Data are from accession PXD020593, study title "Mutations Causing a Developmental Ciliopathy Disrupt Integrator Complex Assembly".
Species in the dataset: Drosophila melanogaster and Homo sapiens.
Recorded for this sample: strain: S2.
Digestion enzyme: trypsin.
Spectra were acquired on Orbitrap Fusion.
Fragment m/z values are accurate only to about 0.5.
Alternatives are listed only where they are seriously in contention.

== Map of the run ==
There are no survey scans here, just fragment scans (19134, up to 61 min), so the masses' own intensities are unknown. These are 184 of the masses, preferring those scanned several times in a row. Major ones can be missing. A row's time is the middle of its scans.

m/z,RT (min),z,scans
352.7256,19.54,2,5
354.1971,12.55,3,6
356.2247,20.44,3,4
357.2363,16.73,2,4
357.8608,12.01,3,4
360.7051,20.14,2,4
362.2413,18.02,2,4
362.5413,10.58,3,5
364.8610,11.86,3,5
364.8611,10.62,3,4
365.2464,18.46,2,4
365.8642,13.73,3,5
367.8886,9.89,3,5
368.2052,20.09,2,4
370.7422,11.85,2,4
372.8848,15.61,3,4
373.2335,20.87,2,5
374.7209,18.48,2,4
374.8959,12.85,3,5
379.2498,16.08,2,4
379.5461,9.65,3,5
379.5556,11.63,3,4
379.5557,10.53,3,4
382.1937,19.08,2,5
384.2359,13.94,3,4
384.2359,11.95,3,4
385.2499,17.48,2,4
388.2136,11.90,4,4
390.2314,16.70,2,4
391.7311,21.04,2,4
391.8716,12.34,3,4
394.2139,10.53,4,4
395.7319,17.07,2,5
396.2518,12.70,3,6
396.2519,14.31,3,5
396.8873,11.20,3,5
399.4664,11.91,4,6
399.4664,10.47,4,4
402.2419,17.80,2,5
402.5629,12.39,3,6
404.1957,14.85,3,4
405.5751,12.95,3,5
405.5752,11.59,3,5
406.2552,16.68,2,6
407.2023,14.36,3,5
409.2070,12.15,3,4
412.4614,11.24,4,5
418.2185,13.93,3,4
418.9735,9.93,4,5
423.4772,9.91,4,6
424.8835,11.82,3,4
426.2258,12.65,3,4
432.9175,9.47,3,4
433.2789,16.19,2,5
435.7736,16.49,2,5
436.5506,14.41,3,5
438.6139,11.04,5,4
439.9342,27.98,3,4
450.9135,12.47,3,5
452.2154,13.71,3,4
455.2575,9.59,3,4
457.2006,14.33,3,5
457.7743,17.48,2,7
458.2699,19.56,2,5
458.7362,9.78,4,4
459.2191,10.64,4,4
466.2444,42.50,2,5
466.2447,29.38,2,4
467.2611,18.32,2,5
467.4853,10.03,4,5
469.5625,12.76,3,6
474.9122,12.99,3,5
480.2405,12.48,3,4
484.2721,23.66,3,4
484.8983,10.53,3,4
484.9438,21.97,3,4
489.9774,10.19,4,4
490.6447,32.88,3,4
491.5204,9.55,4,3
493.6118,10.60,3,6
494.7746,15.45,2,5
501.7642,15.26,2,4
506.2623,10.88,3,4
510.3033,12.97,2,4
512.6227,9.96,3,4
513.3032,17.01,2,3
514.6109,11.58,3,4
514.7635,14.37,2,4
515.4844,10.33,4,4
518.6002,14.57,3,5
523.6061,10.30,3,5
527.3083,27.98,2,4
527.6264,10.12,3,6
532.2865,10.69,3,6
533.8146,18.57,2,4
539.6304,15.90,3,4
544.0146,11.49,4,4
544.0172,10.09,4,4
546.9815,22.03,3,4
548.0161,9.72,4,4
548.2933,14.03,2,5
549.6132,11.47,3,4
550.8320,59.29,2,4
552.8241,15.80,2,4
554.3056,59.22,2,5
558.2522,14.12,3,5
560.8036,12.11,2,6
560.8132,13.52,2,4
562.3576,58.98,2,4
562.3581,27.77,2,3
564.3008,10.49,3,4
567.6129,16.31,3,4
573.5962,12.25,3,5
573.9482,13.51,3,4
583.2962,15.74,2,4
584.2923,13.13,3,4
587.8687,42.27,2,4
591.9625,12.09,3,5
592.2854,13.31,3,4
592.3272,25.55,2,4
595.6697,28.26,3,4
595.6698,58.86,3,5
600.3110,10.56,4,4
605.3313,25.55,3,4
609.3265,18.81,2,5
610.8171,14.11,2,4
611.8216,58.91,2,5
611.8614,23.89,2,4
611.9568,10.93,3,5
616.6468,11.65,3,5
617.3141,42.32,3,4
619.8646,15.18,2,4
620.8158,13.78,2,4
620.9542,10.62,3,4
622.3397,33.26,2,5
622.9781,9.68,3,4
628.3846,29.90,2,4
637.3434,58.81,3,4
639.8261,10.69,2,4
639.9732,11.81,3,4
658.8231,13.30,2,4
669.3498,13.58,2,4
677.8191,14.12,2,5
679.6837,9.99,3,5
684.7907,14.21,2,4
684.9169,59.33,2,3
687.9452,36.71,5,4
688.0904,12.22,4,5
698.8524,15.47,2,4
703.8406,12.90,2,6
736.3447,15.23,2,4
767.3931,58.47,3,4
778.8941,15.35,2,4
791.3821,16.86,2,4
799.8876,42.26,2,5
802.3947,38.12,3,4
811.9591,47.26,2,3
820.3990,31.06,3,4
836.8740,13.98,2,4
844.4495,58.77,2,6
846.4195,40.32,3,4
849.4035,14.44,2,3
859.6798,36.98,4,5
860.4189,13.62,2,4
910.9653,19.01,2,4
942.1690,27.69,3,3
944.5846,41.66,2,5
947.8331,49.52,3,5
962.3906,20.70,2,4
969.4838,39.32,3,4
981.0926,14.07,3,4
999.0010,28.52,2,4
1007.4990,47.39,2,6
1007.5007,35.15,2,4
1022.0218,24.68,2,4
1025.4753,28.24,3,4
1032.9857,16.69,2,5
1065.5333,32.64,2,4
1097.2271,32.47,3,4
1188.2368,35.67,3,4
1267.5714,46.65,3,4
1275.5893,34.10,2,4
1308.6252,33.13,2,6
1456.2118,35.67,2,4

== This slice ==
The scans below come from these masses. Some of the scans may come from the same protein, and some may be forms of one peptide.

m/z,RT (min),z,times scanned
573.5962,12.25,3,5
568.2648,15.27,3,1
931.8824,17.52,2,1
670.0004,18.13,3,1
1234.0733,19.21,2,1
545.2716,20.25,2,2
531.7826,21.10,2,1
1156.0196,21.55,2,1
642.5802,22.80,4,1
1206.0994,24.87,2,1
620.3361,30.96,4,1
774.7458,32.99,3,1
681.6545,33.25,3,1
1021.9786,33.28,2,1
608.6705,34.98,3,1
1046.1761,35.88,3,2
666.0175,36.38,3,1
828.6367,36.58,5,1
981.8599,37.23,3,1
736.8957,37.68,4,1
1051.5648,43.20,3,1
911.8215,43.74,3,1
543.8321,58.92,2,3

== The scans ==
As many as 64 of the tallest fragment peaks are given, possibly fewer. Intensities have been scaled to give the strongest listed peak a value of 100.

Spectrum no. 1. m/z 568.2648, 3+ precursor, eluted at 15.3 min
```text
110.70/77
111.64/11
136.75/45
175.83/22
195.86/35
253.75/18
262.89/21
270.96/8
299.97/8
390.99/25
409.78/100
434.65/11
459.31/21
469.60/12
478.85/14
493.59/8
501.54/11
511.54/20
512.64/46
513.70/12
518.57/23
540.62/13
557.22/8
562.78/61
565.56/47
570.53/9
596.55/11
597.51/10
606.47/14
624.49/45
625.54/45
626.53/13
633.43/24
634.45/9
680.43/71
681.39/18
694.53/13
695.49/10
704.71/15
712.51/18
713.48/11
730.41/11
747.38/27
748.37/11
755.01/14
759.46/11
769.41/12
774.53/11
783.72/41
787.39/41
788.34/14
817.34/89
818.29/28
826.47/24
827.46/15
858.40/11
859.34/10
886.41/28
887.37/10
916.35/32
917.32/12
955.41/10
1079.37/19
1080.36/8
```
Ranked matches:
1. HGTGTGLYVHDMMQR (almost certain, 99%)
Protein: Integrator complex subunit 3 (IntS3, Q7PLS8)
Peaks accounted for: 565.56 -> y4, 680.43 -> y5, 817.34 -> y6, 916.35 -> y7, 1079.37 -> y8, 540.62 -> y8++, 625.54 -> y10++, 704.71 -> y12++, 755.01 -> y13++, 783.72 -> y14++, 624.49 -> b7, 787.39 -> b8, 886.41 -> b9, 512.64 -> b10++, 769.41 -> b8-H2O, 681.39 -> y5 isotope, 788.34 -> b8 isotope, 818.29 -> y6 isotope, 887.37 -> b9 isotope, 917.32 -> y7 isotope, 1080.36 -> y8 isotope

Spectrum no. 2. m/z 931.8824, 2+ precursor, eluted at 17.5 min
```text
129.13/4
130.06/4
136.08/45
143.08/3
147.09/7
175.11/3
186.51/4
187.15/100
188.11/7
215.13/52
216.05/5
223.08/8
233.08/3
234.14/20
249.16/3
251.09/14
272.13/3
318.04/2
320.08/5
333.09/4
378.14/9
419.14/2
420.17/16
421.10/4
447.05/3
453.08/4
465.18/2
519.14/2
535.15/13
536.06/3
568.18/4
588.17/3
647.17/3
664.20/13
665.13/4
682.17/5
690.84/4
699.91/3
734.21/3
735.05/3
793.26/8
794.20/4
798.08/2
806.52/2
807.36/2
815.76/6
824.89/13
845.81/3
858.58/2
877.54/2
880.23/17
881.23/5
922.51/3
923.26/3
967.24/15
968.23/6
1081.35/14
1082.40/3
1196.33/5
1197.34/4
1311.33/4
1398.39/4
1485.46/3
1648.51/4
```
Ranked matches:
1. TIYSSDDNSSEEDWSK (almost certain, 99%)
Protein: Integrator complex subunit 3 (IntS3, Q7PLS8)
Peaks accounted for: 147.09 -> y1, 234.14 -> y2, 420.17 -> y3, 535.15 -> y4, 664.20 -> y5, 793.26 -> y6, 880.23 -> y7, 967.24 -> y8, 1081.35 -> y9, 1196.33 -> y10, 1398.39 -> y12, 699.91 -> y12++, 1485.46 -> y13, 1648.51 -> y14, 824.89 -> y14++, 215.13 -> b2, 378.14 -> b3, 465.18 -> b4, 734.21 -> y13-H2O++, 447.05 -> b4-H2O, 187.15 -> a2, 136.08 -> Imm-Y, 421.10 -> y3 isotope, 536.06 -> y4 isotope, 665.13 -> y5 isotope, 794.20 -> y6 isotope, 968.23 -> y8 isotope, 1082.40 -> y9 isotope, 1197.34 -> y10 isotope

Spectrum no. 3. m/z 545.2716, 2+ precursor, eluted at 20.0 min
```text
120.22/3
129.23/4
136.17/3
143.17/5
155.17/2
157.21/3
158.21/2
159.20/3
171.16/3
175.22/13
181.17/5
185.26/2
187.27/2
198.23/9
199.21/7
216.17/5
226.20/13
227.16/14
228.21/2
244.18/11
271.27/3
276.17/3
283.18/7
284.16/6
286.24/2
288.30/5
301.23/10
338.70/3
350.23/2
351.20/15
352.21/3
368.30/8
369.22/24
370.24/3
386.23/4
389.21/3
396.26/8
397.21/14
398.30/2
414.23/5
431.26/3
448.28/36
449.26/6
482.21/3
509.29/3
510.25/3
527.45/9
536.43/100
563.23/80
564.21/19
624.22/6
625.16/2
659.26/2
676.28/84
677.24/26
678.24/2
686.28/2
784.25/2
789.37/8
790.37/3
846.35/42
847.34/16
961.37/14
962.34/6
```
Ranked matches:
1. QDGLIDC[+57.0215]IR (almost certain, 99%)
Protein: Integrator complex subunit 3 (IntS3, Q7PLS8)
Peaks accounted for: 175.22 -> y1, 288.30 -> y2, 448.28 -> y3, 563.23 -> y4, 676.28 -> y5, 338.70 -> y5++, 789.37 -> y6, 846.35 -> y7, 961.37 -> y8, 244.18 -> b2, 301.23 -> b3, 414.23 -> b4, 527.45 -> b5, 157.21 -> y1-H2O, 271.27 -> y2-NH3, 431.26 -> y3-NH3, 659.26 -> y5-NH3, 226.20 -> b2-H2O, 227.16 -> b2-NH3, 283.18 -> b3-H2O, 396.26 -> b4-H2O, 397.21 -> b4-NH3, 509.29 -> b5-H2O, 624.22 -> b6-H2O, 784.25 -> b7-H2O, 216.17 -> a2, 536.43 -> prec-H2O++, 398.30 -> b4-NH3 isotope, 449.26 -> y3 isotope, 564.21 -> y4 isotope, 677.24 -> y5 isotope, 790.37 -> y6 isotope, 847.34 -> y7 isotope, 962.34 -> y8 isotope

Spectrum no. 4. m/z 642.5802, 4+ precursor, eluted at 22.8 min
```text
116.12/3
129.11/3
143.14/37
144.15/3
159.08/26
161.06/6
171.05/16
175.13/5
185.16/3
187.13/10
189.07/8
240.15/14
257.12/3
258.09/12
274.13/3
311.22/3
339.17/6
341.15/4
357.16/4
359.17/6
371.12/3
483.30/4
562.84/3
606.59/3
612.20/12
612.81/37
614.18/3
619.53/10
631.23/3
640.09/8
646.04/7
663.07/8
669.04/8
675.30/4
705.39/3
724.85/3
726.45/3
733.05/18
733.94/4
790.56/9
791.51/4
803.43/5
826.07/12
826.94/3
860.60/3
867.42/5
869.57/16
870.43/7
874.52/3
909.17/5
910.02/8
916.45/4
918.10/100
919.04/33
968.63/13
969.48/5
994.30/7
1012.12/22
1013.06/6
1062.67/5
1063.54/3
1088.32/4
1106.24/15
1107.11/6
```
Ranked matches:
1. GISVSTSTPSADQVLNHLEHYRR (almost certain, 99%)
Protein: Integrator complex subunit 3 (IntS3, Q7PLS8)
Peaks accounted for: 175.13 -> y1, 631.23 -> y4, 619.53 -> y9++, 733.05 -> y11++, 790.56 -> y12++, 826.07 -> y13++, 869.57 -> y14++, 918.10 -> y15++, 612.81 -> y15+++, 968.63 -> y16++, 1012.12 -> y17++, 1062.67 -> y18++, 1106.24 -> y19++, 171.05 -> b2, 258.09 -> b3, 357.16 -> b4, 240.15 -> b3-H2O, 339.17 -> b4-H2O, 143.14 -> a2, 669.04 -> y10++ or y17-H2O+++

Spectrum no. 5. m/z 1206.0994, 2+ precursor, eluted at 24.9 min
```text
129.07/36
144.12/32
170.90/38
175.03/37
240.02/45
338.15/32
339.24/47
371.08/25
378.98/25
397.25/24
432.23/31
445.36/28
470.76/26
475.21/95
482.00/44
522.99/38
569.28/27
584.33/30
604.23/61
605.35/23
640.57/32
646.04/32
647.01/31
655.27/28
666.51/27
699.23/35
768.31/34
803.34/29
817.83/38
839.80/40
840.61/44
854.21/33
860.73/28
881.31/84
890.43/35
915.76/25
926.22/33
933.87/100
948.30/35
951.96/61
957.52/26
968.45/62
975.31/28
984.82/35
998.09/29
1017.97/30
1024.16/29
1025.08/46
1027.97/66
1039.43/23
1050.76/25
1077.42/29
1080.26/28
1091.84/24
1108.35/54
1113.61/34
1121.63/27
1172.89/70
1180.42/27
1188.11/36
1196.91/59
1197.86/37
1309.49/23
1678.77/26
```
Compared with scan 4, this peptide measures about 156.11 Da lighter. Shared peaks include scan 4's y1. Moved by the same mass, divided by the ion's charge: that scan's y4 to 475.21 (y3 here), y15++ to 839.80 (y14++ here), y16++ to 890.43 (y15++ here), y17++ to 933.87 (y16++ here), y19++ to 1027.97 (y18++ here).
Ranked matches:
1. GISVSTSTPSADQVLNHLEHYR (almost certain, 99%)
Protein: Integrator complex subunit 3 (IntS3, Q7PLS8)
Peaks accounted for: 175.03 -> y1, 338.15 -> y2, 475.21 -> y3, 604.23 -> y4, 968.45 -> y7, 1180.42 -> y9, 1678.77 -> y14, 839.80 -> y14++, 890.43 -> y15++, 933.87 -> y16++, 1027.97 -> y18++, 1077.42 -> y19++, 240.02 -> b3-H2O, 339.24 -> b4-H2O, 1196.91 -> prec-H2O++, 605.35 -> y4 isotope

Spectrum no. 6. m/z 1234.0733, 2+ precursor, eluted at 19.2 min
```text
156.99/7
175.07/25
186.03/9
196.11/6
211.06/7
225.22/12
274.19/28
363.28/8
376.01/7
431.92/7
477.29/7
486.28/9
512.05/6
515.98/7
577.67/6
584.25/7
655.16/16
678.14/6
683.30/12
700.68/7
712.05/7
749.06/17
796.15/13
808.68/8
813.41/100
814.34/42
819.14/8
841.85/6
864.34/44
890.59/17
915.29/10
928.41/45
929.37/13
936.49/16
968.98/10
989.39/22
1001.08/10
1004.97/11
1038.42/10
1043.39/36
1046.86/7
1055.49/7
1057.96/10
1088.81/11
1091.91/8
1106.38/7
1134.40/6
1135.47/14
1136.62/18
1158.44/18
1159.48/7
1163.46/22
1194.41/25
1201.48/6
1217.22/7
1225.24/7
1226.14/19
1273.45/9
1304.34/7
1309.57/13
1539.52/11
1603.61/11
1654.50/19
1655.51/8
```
Ranked matches:
1. RVHNIEDNTDDDDDLPLSEVR (almost certain, 99%)
Protein: Integrator complex subunit 3 (IntS3, Q7PLS8)
Peaks accounted for: 175.07 -> y1, 274.19 -> y2, 813.41 -> y7, 928.41 -> y8, 1043.39 -> y9, 1158.44 -> y10, 1273.45 -> y11, 1603.61 -> y14, 1038.42 -> y18++, 1106.38 -> y19++, 864.34 -> b7, 1194.41 -> b10, 1309.57 -> b11, 655.16 -> b11++, 1539.52 -> b13, 1654.50 -> b14, 989.39 -> b17++, 156.99 -> y1-H2O, 683.30 -> y6-NH3, 915.29 -> y16-H2O++, 376.01 -> b3-NH3, 814.34 -> y7 isotope, 929.37 -> y8 isotope, 1159.48 -> y10 isotope, 1655.51 -> b14 isotope

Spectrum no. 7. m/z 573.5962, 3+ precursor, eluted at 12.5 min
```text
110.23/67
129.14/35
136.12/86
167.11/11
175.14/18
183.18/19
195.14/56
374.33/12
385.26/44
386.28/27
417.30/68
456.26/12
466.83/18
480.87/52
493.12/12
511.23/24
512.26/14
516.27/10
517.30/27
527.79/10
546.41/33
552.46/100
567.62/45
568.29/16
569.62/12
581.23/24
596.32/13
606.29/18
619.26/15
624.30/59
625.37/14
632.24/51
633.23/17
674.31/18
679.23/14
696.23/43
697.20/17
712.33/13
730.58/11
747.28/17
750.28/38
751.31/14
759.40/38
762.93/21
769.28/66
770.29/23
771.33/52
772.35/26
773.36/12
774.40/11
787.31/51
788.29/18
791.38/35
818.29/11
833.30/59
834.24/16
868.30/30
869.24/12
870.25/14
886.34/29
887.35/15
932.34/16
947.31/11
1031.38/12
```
Against scan 1, the neutral mass is about 15.99 Da heavier. Shared peaks include scan 1's b7, b8 and b9. Moved by the same mass, divided by the ion's charge: that scan's y4 to 581.23, y5 to 696.23, y6 to 833.30, y7 to 932.34, y12++ to 712.33.
Ranked matches:
1. HGTGTGLYVHDMM[+15.9949]QR (about even, 60%)
2. HGTGTGLYVHDM[+15.9949]MQR (about even, 40%)
Positional isomers that this scan does not fully resolve.
Protein: Integrator complex subunit 3 (IntS3, Q7PLS8)
Peaks accounted for (first sequence): 175.14 -> y1, 581.23 -> y4, 696.23 -> y5, 833.30 -> y6, 417.30 -> y6++, 932.34 -> y7, 466.83 -> y7++, 712.33 -> y12++, 762.93 -> y13++, 791.38 -> y14++, 195.14 -> b2, 511.23 -> b6, 624.30 -> b7, 787.31 -> b8, 886.34 -> b9, 569.62 -> b11++, 679.23 -> y5-NH3, 493.12 -> b6-H2O, 606.29 -> b7-H2O, 385.26 -> b8-H2O++, 167.11 -> a2, 567.62 -> prec-H2O+++, 136.12 -> Imm-Y, 625.37 -> b7 isotope, 697.20 -> y5 isotope, 788.29 -> b8 isotope, 834.24 -> y6 isotope, 887.35 -> b9 isotope

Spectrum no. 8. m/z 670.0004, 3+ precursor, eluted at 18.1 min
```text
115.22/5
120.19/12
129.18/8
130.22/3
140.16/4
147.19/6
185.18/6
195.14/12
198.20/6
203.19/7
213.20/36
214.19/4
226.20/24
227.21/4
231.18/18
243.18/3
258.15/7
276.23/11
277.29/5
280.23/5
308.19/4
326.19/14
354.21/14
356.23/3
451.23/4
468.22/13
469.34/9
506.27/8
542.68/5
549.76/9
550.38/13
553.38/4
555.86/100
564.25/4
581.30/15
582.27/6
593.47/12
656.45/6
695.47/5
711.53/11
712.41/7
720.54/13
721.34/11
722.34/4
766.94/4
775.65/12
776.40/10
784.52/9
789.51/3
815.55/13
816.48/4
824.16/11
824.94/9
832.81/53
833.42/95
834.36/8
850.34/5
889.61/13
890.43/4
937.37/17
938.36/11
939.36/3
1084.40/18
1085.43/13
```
Ranked matches:
1. ETLPQQNIFSESKTEEK (almost certain, 99%)
Protein: Integrator complex subunit 3 (IntS3, Q7PLS8)
Peaks accounted for: 147.19 -> y1, 276.23 -> y2, 506.27 -> y4, 850.34 -> y7, 937.37 -> y8, 1084.40 -> y9, 542.68 -> y9++, 656.45 -> y11++, 720.54 -> y12++, 784.52 -> y13++, 832.81 -> y14++, 555.86 -> y14+++, 889.61 -> y15++, 593.47 -> y15+++, 231.18 -> b2, 129.18 -> y1-H2O, 258.15 -> y2-H2O, 711.53 -> y12-H2O++, 213.20 -> b2-H2O, 326.19 -> b3-H2O, 120.19 -> Imm-F, 938.36 -> y8 isotope, 1085.43 -> y9 isotope

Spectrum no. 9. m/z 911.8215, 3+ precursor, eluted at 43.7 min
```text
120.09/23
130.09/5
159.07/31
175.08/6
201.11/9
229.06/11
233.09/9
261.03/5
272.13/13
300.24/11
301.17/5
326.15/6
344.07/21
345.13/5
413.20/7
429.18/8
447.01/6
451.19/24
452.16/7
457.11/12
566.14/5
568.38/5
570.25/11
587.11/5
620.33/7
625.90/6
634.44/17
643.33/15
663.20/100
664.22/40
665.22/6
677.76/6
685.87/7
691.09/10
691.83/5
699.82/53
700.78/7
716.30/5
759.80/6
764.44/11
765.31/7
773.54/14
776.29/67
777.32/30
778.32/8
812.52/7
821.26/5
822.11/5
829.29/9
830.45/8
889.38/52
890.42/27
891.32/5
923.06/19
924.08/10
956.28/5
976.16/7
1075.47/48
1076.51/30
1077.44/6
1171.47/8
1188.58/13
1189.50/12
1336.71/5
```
Ranked matches:
1. DLDLLEKENTNIFLWLLPDIYR (almost certain, 99%)
Protein: Integrator complex subunit 3 (IntS3, Q7PLS8)
Peaks accounted for: 175.08 -> y1, 451.19 -> y3, 566.14 -> y4, 663.20 -> y5, 776.29 -> y6, 889.38 -> y7, 1075.47 -> y8, 1188.58 -> y9, 229.06 -> b2, 344.07 -> b3, 457.11 -> b4, 570.25 -> b5, 956.28 -> b8, 1171.47 -> b10, 643.33 -> b11++, 699.82 -> b12++, 773.54 -> b13++, 923.06 -> b15++, 634.44 -> b11-H2O++, 764.44 -> b13-H2O++, 201.11 -> a2, 429.18 -> a4, 120.09 -> Imm-F, 159.07 -> Imm-W, 452.16 -> y3 isotope, 664.22 -> y5 isotope, 777.32 -> y6 isotope, 890.42 -> y7 isotope, 1076.51 -> y8 isotope, 1189.50 -> y9 isotope

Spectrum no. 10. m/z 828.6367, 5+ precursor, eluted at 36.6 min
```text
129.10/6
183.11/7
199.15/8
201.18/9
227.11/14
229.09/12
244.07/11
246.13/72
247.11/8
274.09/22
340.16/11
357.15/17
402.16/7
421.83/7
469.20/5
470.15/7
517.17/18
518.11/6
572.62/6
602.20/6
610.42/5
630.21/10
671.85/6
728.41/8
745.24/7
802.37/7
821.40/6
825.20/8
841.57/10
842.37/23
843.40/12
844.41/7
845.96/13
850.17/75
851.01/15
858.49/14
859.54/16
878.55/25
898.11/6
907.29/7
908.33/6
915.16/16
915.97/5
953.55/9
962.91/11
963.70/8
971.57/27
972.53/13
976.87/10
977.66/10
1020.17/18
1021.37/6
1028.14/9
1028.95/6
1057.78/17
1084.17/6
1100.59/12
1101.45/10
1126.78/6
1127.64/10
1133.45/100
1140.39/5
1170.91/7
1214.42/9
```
Ranked matches:
1. C[+57.0215]IQDILPELEAGSHPEALSHFLLLLKNEEPTNEIIR (almost certain, 99%)
Protein: Integrator complex subunit 3 (IntS3, Q7PLS8)
Peaks accounted for: 201.18 -> y3++, 745.24 -> y6, 842.37 -> y7, 421.83 -> y7++, 971.57 -> y8, 1100.59 -> y9, 1214.42 -> y10, 671.85 -> y11++, 841.57 -> y14++, 898.11 -> y15++, 1140.39 -> y19++, 859.54 -> y22+++, 976.87 -> y26+++, 1020.17 -> y27+++, 1057.78 -> y28+++, 274.09 -> b2, 402.16 -> b3, 517.17 -> b4, 630.21 -> b5, 246.13 -> a2, 953.55 -> y8-H2O or y25+++, 518.11 -> b4 isotope, 843.40 -> y7 isotope, 972.53 -> y8 isotope, 1101.45 -> y9 isotope

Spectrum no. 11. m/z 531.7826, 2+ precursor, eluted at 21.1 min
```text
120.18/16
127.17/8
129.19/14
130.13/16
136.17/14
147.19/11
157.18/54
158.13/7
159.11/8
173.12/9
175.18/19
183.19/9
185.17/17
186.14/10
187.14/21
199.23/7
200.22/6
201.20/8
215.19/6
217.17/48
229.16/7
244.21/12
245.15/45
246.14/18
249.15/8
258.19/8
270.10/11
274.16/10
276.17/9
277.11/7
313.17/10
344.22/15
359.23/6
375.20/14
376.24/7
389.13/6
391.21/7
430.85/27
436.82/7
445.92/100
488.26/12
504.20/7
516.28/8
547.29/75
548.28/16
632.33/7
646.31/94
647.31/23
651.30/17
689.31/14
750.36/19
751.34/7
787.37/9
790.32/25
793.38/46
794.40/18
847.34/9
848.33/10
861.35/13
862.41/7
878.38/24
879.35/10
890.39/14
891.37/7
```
Ranked matches:
1. GDPFVTSALR (almost certain, 98%)
Protein: Integrator complex subunit 3 (IntS3, Q7PLS8)
Peaks accounted for: 175.18 -> y1, 359.23 -> y3, 547.29 -> y5, 274.16 -> y5++, 646.31 -> y6, 793.38 -> y7, 890.39 -> y8, 445.92 -> y8++, 173.12 -> b2, 516.28 -> b5, 157.18 -> y1-H2O, 436.82 -> y8-H2O++, 389.13 -> a4, 270.10 -> b3 or y2-H2O, 548.28 -> y5 isotope, 647.31 -> y6 isotope, 794.40 -> y7 isotope, 891.37 -> y8 isotope

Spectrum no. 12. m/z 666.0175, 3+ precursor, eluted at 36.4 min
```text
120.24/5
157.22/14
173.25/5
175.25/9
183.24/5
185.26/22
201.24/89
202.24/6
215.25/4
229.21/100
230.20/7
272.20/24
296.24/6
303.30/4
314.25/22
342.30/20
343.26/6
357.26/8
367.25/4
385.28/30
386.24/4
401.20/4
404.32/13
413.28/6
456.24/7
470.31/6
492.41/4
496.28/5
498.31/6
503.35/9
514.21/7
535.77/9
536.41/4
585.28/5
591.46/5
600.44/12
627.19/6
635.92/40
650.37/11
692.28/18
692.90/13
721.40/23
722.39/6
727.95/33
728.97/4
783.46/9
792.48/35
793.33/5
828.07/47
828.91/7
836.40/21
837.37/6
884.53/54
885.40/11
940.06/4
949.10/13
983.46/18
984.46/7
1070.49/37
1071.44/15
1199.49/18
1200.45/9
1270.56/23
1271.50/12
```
Ranked matches:
1. VELAEAIAESFDAFVTKR (almost certain, 99%)
Protein: Integrator complex subunit 3 (IntS3, Q7PLS8)
Peaks accounted for: 175.25 -> y1, 303.30 -> y2, 404.32 -> y3, 503.35 -> y4, 650.37 -> y5, 721.40 -> y6, 836.40 -> y7, 983.46 -> y8, 492.41 -> y8++, 1070.49 -> y9, 535.77 -> y9++, 1199.49 -> y10, 600.44 -> y10++, 1270.56 -> y11, 635.92 -> y11++, 692.28 -> y12++, 727.95 -> y13++, 792.48 -> y14++, 828.07 -> y15++, 884.53 -> y16++, 949.10 -> y17++, 229.21 -> b2, 413.28 -> b4, 783.46 -> y14-H2O++, 940.06 -> y17-H2O++, 498.31 -> b10-H2O++, 201.24 -> a2, 314.25 -> a3, 514.21 -> a5, 585.28 -> a6, 722.39 -> y6 isotope, 837.37 -> y7 isotope, 984.46 -> y8 isotope, 1071.44 -> y9 isotope, 1200.45 -> y10 isotope, 1271.50 -> y11 isotope

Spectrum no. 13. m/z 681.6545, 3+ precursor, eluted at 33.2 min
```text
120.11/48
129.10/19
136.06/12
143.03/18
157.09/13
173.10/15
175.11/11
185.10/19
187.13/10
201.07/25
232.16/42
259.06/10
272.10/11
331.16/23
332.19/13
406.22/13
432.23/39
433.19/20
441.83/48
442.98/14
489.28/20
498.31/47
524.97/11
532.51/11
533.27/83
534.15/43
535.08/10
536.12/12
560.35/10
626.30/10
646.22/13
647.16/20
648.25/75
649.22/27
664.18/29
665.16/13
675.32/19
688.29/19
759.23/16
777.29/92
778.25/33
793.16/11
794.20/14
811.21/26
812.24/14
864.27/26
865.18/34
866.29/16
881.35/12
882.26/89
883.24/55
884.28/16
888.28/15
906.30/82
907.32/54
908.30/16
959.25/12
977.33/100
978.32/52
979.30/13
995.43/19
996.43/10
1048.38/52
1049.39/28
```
Ranked matches:
1. QFC[+57.0215]DLFALAAEEDTTVGR (almost certain, 99%)
Protein: Integrator complex subunit 3 (IntS3, Q7PLS8)
Peaks accounted for: 175.11 -> y1, 232.16 -> y2, 331.16 -> y3, 432.23 -> y4, 533.27 -> y5, 648.25 -> y6, 777.29 -> y7, 906.30 -> y8, 977.33 -> y9, 489.28 -> y9++, 1048.38 -> y10, 664.18 -> b5, 811.21 -> b6, 882.26 -> b7, 995.43 -> b8, 498.31 -> b8++, 759.23 -> y7-H2O, 888.28 -> y8-H2O, 259.06 -> b2-NH3, 646.22 -> b5-H2O, 647.16 -> b5-NH3, 793.16 -> b6-H2O, 794.20 -> b6-NH3, 864.27 -> b7-H2O, 560.35 -> b10-H2O++, 524.97 -> y10++ or b9-H2O++, 120.11 -> Imm-F, 649.22 -> y6 isotope, 665.16 -> b5 isotope, 778.25 -> y7 isotope, 812.24 -> b6 isotope, 883.24 -> b7 isotope, 907.32 -> y8 isotope, 978.32 -> y9 isotope, 996.43 -> b8 isotope, 1049.39 -> y10 isotope

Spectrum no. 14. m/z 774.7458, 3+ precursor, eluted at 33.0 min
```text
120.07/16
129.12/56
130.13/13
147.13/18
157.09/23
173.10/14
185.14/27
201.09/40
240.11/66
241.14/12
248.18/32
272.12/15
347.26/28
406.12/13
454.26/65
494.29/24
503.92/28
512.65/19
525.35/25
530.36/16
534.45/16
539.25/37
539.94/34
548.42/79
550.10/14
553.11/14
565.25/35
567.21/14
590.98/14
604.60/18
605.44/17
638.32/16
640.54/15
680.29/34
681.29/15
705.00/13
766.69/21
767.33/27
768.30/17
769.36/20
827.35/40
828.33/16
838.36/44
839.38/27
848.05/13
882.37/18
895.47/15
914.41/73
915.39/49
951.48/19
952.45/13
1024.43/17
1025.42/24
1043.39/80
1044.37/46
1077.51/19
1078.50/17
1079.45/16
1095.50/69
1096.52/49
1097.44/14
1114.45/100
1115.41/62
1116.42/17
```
Ranked matches:
1. EKPKVELAEAIAESFDAFVTK (almost certain, 99%)
Protein: Integrator complex subunit 3 (IntS3, Q7PLS8)
Peaks accounted for: 147.13 -> y1, 248.18 -> y2, 494.29 -> y4, 565.25 -> y5, 680.29 -> y6, 827.35 -> y7, 914.41 -> y8, 1043.39 -> y9, 1114.45 -> y10, 895.47 -> b8, 512.65 -> b9++, 1095.50 -> b10, 548.42 -> b10++, 640.54 -> b12++, 705.00 -> b13++, 129.12 -> y1-H2O, 1025.42 -> y9-H2O, 240.11 -> b2-H2O, 1077.51 -> b10-H2O, 539.25 -> b10-H2O++, 347.26 -> y3 or b6-H2O++, 120.07 -> Imm-F, 681.29 -> y6 isotope, 828.33 -> y7 isotope, 915.39 -> y8 isotope, 1044.37 -> y9 isotope, 1096.52 -> b10 isotope, 1115.41 -> y10 isotope

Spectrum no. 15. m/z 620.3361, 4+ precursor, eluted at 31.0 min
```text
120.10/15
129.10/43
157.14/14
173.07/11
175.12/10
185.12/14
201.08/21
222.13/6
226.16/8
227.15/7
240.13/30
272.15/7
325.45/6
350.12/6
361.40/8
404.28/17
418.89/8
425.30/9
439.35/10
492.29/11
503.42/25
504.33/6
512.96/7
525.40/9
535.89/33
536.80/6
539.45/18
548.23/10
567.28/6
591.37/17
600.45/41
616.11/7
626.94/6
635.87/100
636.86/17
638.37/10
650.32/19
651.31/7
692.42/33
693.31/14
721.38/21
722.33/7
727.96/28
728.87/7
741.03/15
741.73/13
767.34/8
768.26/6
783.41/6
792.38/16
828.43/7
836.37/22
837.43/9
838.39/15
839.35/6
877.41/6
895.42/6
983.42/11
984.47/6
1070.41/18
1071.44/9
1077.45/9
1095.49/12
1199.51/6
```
Against scan 14, the neutral mass is about 156.10 Da heavier. The peaks in common include scan 14's b8, b9++ and b10. Shifted by that mass: scan 14's y2 to 404.28 (y3 here), y4 to 650.32 (y5 here), y5 to 721.38 (y6 here), y6 to 836.37 (y7 here), y7 to 983.42 (y8 here).
Ranked matches:
1. EKPKVELAEAIAESFDAFVTKR (almost certain, 99%)
Protein: Integrator complex subunit 3 (IntS3, Q7PLS8)
Peaks accounted for: 175.12 -> y1, 404.28 -> y3, 503.42 -> y4, 650.32 -> y5, 721.38 -> y6, 361.40 -> y6++, 836.37 -> y7, 418.89 -> y7++, 983.42 -> y8, 492.29 -> y8++, 1070.41 -> y9, 535.89 -> y9++, 1199.51 -> y10, 600.45 -> y10++, 635.87 -> y11++, 692.42 -> y12++, 727.96 -> y13++, 792.38 -> y14++, 741.03 -> y20+++, 895.42 -> b8, 512.96 -> b9++, 1095.49 -> b10, 157.14 -> y1-H2O, 783.41 -> y14-H2O++, 240.13 -> b2-H2O, 877.41 -> b8-H2O, 1077.45 -> b10-H2O, 548.23 -> b10++ or b15+++, 616.11 -> prec-H2O++++, 120.10 -> Imm-F, 504.33 -> y4 isotope, 651.31 -> y5 isotope, 722.33 -> y6 isotope, 837.43 -> y7 isotope, 984.47 -> y8 isotope, 1071.44 -> y9 isotope

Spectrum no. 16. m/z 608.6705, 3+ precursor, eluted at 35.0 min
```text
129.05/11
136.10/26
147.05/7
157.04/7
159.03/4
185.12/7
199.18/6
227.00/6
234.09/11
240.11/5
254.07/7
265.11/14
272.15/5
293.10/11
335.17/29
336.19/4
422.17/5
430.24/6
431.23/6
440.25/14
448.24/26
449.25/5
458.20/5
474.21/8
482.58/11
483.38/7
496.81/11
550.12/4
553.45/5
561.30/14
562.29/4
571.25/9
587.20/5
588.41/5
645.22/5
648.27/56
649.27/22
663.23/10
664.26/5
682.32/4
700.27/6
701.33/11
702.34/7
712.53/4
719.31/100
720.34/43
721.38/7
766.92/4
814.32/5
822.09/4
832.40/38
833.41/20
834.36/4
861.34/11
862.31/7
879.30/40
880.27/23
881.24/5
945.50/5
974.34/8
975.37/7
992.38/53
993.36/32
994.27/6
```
Ranked matches:
1. YEEKLSEIIASLLTSK (almost certain, 99%)
Protein: Integrator complex subunit 3 (IntS3, Q7PLS8)
Peaks accounted for: 147.05 -> y1, 234.09 -> y2, 335.17 -> y3, 448.24 -> y4, 561.30 -> y5, 648.27 -> y6, 719.31 -> y7, 832.40 -> y8, 945.50 -> y9, 293.10 -> b2, 422.17 -> b3, 550.12 -> b4, 663.23 -> b5, 879.30 -> b7, 440.25 -> b7++, 992.38 -> b8, 496.81 -> b8++, 129.05 -> y1-H2O, 430.24 -> y4-H2O, 701.33 -> y7-H2O, 645.22 -> b5-H2O, 861.34 -> b7-H2O, 974.34 -> b8-H2O, 265.11 -> a2, 449.25 -> y4 isotope, 562.29 -> y5 isotope, 649.27 -> y6 isotope, 664.26 -> b5 isotope, 720.34 -> y7 isotope, 833.41 -> y8 isotope, 880.27 -> b7 isotope, 993.36 -> b8 isotope

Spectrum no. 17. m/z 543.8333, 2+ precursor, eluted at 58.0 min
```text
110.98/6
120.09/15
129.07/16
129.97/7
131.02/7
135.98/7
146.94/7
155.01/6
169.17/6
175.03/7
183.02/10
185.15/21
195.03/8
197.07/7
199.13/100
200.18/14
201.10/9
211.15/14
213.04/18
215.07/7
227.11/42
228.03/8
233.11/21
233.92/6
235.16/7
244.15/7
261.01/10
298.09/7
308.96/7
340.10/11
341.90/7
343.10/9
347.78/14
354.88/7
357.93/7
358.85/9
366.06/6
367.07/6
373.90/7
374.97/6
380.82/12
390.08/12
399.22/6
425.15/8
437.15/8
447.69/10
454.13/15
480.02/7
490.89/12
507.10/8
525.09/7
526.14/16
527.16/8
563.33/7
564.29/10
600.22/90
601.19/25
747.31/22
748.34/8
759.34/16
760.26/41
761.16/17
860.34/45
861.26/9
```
Ranked matches: none found

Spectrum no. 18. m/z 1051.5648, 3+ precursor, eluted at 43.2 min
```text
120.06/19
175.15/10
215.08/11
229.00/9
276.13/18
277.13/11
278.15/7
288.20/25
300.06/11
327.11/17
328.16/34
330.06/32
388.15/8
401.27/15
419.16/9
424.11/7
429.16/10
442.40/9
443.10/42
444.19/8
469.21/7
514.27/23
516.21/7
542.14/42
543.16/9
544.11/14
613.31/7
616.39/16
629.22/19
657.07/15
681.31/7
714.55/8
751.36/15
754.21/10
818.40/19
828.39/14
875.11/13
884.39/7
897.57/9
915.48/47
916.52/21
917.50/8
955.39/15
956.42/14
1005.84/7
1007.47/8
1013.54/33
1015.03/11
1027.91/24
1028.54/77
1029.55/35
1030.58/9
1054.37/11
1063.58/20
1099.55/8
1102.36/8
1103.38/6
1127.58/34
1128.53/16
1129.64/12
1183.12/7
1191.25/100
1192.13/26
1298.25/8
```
Ranked matches:
1. DFRPLPASAFEEFQLNYVISNTVLILR (almost certain, 99%)
Protein: Integrator complex subunit 3 (IntS3, Q7PLS8)
Peaks accounted for: 175.15 -> y1, 288.20 -> y2, 401.27 -> y3, 514.27 -> y4, 613.31 -> y5, 714.55 -> y6, 828.39 -> y7, 915.48 -> y8, 1028.54 -> y9, 1127.58 -> y10, 1099.55 -> y18++, 419.16 -> b3, 516.21 -> b4, 629.22 -> b5, 884.39 -> b8, 443.10 -> b8++, 955.39 -> b9, 1102.36 -> b10, 616.39 -> b11++, 681.31 -> b12++, 754.21 -> b13++, 818.40 -> b14++, 875.11 -> b15++, 1013.54 -> b17++, 120.06 -> Imm-F, 916.52 -> y8 isotope, 1029.55 -> y9 isotope, 1103.38 -> b10 isotope, 1128.53 -> y10 isotope

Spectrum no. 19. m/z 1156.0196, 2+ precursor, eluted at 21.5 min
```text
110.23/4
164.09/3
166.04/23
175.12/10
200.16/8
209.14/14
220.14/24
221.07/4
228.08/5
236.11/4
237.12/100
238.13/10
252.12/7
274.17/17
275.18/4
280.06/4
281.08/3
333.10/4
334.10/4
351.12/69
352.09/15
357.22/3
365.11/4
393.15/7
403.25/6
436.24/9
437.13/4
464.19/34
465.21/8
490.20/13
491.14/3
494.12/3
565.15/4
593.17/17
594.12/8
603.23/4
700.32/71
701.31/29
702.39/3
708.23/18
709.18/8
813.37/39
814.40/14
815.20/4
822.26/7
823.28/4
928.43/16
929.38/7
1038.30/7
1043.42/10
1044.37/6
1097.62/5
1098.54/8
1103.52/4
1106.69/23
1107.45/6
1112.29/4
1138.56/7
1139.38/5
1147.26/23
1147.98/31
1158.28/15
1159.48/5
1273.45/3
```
Relative to scan 6, this peptide measures about 156.11 Da lighter. Shared peaks include scan 6's y1, y2, y7, y8, y9, y11 and y19++. Shifted by that mass: that scan's b7 to 708.23 (b6 here), b10 to 1038.30 (b9 here).
Ranked matches:
1. VHNIEDNTDDDDDLPLSEVR (almost certain, 99%)
Protein: Integrator complex subunit 3 (IntS3, Q7PLS8)
Peaks accounted for: 175.12 -> y1, 274.17 -> y2, 403.25 -> y3, 490.20 -> y4, 603.23 -> y5, 700.32 -> y6, 813.37 -> y7, 928.43 -> y8, 1043.42 -> y9, 1273.45 -> y11, 1106.69 -> y19++, 237.12 -> b2, 351.12 -> b3, 464.19 -> b4, 593.17 -> b5, 708.23 -> b6, 822.26 -> b7, 1038.30 -> b9, 333.10 -> b3-H2O, 334.10 -> b3-NH3, 209.14 -> a2, 436.24 -> a4, 565.15 -> a5, 1147.26 -> prec-H2O++, 1147.98 -> prec-NH3++, 352.09 -> b3 isotope, 465.21 -> b4 isotope, 491.14 -> y4 isotope, 594.12 -> b5 isotope, 701.31 -> y6 isotope, 709.18 -> b6 isotope, 814.40 -> y7 isotope, 823.28 -> b7 isotope, 929.38 -> y8 isotope, 1044.37 -> y9 isotope

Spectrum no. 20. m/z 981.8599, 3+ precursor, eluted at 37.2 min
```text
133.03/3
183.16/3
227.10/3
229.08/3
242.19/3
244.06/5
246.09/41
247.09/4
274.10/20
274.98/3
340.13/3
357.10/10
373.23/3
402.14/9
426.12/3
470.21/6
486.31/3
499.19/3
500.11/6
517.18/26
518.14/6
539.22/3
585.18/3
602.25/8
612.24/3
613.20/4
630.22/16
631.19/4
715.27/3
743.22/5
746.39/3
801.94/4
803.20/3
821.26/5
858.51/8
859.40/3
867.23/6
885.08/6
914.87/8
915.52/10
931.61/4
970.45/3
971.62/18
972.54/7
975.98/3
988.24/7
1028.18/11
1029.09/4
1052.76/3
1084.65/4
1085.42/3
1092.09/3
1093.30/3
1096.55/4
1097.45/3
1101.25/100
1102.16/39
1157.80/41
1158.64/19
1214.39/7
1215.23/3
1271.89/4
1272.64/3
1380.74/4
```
Against scan 10, the neutral mass is about 1195.59 Da lighter. Recurring here: that scan's b2, b3, b4 and b5.
Ranked matches:
1. C[+57.0215]IQDILPELEAGSHPEALSHFLLLLK (almost certain, 99%)
Protein: Integrator complex subunit 3 (IntS3, Q7PLS8)
Peaks accounted for: 373.23 -> y3, 486.31 -> y4, 746.39 -> y6, 970.45 -> y8, 1380.74 -> y12, 931.61 -> y17++, 988.24 -> y18++, 1052.76 -> y19++, 1101.25 -> y20++, 1157.80 -> y21++, 1214.39 -> y22++, 1271.89 -> y23++, 274.10 -> b2, 402.14 -> b3, 517.18 -> b4, 630.22 -> b5, 743.22 -> b6, 242.19 -> y2-H2O, 1092.09 -> y20-H2O++, 499.19 -> b4-H2O, 500.11 -> b4-NH3, 612.24 -> b5-H2O, 613.20 -> b5-NH3, 133.03 -> a1, 246.09 -> a2, 602.25 -> a5, 518.14 -> b4 isotope, 631.19 -> b5 isotope

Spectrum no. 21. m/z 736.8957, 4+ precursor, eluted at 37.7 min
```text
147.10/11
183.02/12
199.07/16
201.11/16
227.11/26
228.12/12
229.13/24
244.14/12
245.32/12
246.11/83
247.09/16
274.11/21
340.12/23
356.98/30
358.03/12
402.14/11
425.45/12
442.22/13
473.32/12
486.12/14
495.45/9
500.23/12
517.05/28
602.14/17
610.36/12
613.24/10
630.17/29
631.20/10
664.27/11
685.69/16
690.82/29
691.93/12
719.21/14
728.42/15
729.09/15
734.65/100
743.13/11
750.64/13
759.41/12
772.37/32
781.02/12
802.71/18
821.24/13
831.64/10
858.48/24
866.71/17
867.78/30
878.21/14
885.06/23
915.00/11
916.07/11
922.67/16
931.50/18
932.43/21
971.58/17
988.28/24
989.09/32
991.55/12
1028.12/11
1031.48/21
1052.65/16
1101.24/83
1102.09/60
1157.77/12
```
Ranked matches:
1. C[+57.0215]IQDILPELEAGSHPEALSHFLLLLK picked at isotope +1 (highly likely, 90%)
Protein: Integrator complex subunit 3 (IntS3, Q7PLS8)
Peaks accounted for: 147.10 -> y1, 486.12 -> y4, 442.22 -> y7++, 759.41 -> y13++, 831.64 -> y15++, 988.28 -> y18++, 1052.65 -> y19++, 1101.24 -> y20++, 734.65 -> y20+++, 1157.77 -> y21++, 772.37 -> y21+++, 274.11 -> b2, 402.14 -> b3, 517.05 -> b4, 630.17 -> b5, 743.13 -> b6, 613.24 -> b5-NH3, 246.11 -> a2, 728.42 -> y6-H2O or y20-H2O+++, 631.20 -> b5 isotope

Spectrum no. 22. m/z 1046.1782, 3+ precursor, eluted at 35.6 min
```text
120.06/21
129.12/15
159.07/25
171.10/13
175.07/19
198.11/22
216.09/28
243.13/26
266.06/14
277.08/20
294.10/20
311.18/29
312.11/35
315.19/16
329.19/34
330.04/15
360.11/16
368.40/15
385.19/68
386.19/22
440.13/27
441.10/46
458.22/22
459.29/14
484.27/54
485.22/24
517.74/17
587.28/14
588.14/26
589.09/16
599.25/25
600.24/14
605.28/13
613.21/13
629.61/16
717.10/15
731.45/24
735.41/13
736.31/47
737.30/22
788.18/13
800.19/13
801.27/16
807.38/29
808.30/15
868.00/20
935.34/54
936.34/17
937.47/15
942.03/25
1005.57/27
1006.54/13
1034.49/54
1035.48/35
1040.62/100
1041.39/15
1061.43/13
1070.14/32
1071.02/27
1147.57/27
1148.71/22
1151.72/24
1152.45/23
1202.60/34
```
Ranked matches:
1. QSLEFETYEQFC[+57.0215]LWQIVQAHDVPLR (almost certain, 99%)
Protein: Integrator complex subunit 3 (IntS3, Q7PLS8)
Peaks accounted for: 175.07 -> y1, 385.19 -> y3, 484.27 -> y4, 599.25 -> y5, 736.31 -> y6, 807.38 -> y7, 935.34 -> y8, 1034.49 -> y9, 517.74 -> y9++, 1147.57 -> y10, 731.45 -> y12++, 788.18 -> y13++, 868.00 -> y14++, 1005.57 -> y16++, 1070.14 -> y17++, 1151.72 -> y18++, 216.09 -> b2, 329.19 -> b3, 458.22 -> b4, 605.28 -> b5, 198.11 -> b2-H2O, 311.18 -> b3-H2O, 312.11 -> b3-NH3, 440.13 -> b4-H2O, 441.10 -> b4-NH3, 587.28 -> b5-H2O, 120.06 -> Imm-F, 159.07 -> Imm-W, 386.19 -> y3 isotope, 737.30 -> y6 isotope, 808.30 -> y7 isotope, 936.34 -> y8 isotope, 1035.48 -> y9 isotope, 1148.71 -> y10 isotope

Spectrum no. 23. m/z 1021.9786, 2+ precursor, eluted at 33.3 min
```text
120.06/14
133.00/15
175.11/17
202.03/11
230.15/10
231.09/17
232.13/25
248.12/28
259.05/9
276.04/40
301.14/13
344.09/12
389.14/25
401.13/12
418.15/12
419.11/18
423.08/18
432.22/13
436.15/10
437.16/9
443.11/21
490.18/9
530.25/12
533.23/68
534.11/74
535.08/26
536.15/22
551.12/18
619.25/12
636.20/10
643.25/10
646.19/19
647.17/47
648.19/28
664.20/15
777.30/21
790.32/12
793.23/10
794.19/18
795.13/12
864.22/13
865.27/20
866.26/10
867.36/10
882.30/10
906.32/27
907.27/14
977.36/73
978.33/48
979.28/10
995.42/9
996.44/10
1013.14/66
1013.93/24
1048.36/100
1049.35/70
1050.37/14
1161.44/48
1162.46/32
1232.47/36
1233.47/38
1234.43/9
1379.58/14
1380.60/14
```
Same neutral mass as scan 13, in a different charge state and at about the same time. Recurring here: that scan's y2, y4, y5, y6, y7, y8, y9 and y10.
Ranked matches:
1. QFC[+57.0215]DLFALAAEEDTTVGR (almost certain, 99%)
Protein: Integrator complex subunit 3 (IntS3, Q7PLS8)
Peaks accounted for: 175.11 -> y1, 232.13 -> y2, 432.22 -> y4, 533.23 -> y5, 648.19 -> y6, 777.30 -> y7, 906.32 -> y8, 977.36 -> y9, 1048.36 -> y10, 1161.44 -> y11, 1232.47 -> y12, 1379.58 -> y13, 276.04 -> b2, 436.15 -> b3, 551.12 -> b4, 664.20 -> b5, 882.30 -> b7, 995.42 -> b8, 259.05 -> b2-NH3, 418.15 -> b3-H2O, 419.11 -> b3-NH3, 534.11 -> b4-NH3, 646.19 -> b5-H2O, 647.17 -> b5-NH3, 793.23 -> b6-H2O, 794.19 -> b6-NH3, 864.22 -> b7-H2O, 865.27 -> b7-NH3, 248.12 -> a2, 636.20 -> a5, 1013.14 -> prec-H2O++, 120.06 -> Imm-F, 535.08 -> b4-NH3 isotope, 866.26 -> b7-NH3 isotope, 907.27 -> y8 isotope, 978.33 -> y9 isotope, 1049.35 -> y10 isotope, 1162.46 -> y11 isotope, 1380.60 -> y13 isotope

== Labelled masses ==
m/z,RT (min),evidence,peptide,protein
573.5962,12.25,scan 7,HGTGTGLYVHDMM[+15.9949]QR (site uncertain),IntS3
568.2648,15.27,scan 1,HGTGTGLYVHDMMQR,IntS3
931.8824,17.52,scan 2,TIYSSDDNSSEEDWSK,IntS3
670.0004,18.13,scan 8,ETLPQQNIFSESKTEEK,IntS3
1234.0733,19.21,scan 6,RVHNIEDNTDDDDDLPLSEVR,IntS3
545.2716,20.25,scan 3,QDGLIDC[+57.0215]IR,IntS3
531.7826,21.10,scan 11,GDPFVTSALR,IntS3
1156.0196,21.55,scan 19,VHNIEDNTDDDDDLPLSEVR,IntS3
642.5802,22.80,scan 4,GISVSTSTPSADQVLNHLEHYRR,IntS3
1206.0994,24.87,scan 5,GISVSTSTPSADQVLNHLEHYR,IntS3
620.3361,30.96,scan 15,EKPKVELAEAIAESFDAFVTKR,IntS3
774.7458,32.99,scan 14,EKPKVELAEAIAESFDAFVTK,IntS3
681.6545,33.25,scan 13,QFC[+57.0215]DLFALAAEEDTTVGR,IntS3
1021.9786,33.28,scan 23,QFC[+57.0215]DLFALAAEEDTTVGR,IntS3
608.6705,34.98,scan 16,YEEKLSEIIASLLTSK,IntS3
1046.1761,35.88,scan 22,QSLEFETYEQFC[+57.0215]LWQIVQAHDVPLR,IntS3
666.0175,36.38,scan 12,VELAEAIAESFDAFVTKR,IntS3
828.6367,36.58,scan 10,C[+57.0215]IQDILPELEAGSHPEALSHFLLLLKNEEPTNEIIR,IntS3
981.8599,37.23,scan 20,C[+57.0215]IQDILPELEAGSHPEALSHFLLLLK,IntS3
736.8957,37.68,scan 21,C[+57.0215]IQDILPELEAGSHPEALSHFLLLLK picked at isotope +1,IntS3
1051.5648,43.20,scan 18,DFRPLPASAFEEFQLNYVISNTVLILR,IntS3
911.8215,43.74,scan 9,DLDLLEKENTNIFLWLLPDIYR,IntS3
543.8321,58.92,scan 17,unknown,-

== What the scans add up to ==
- Scans 1, 2, 3, 4, 5, 6, 7, 8, 9, 10, 11, 12, 13, 14, 15, 16, 18, 19, 20, 21, 22 and 23: 19 peptides of Integrator complex subunit 3 (IntS3, Q7PLS8). These scans cover residues 553-573, 576-597, 608-651, 742-763, 805-874, 885-894, 900-915, 930-952, 956-970, 986-1003 and 1035-1050 of its 1068 residues.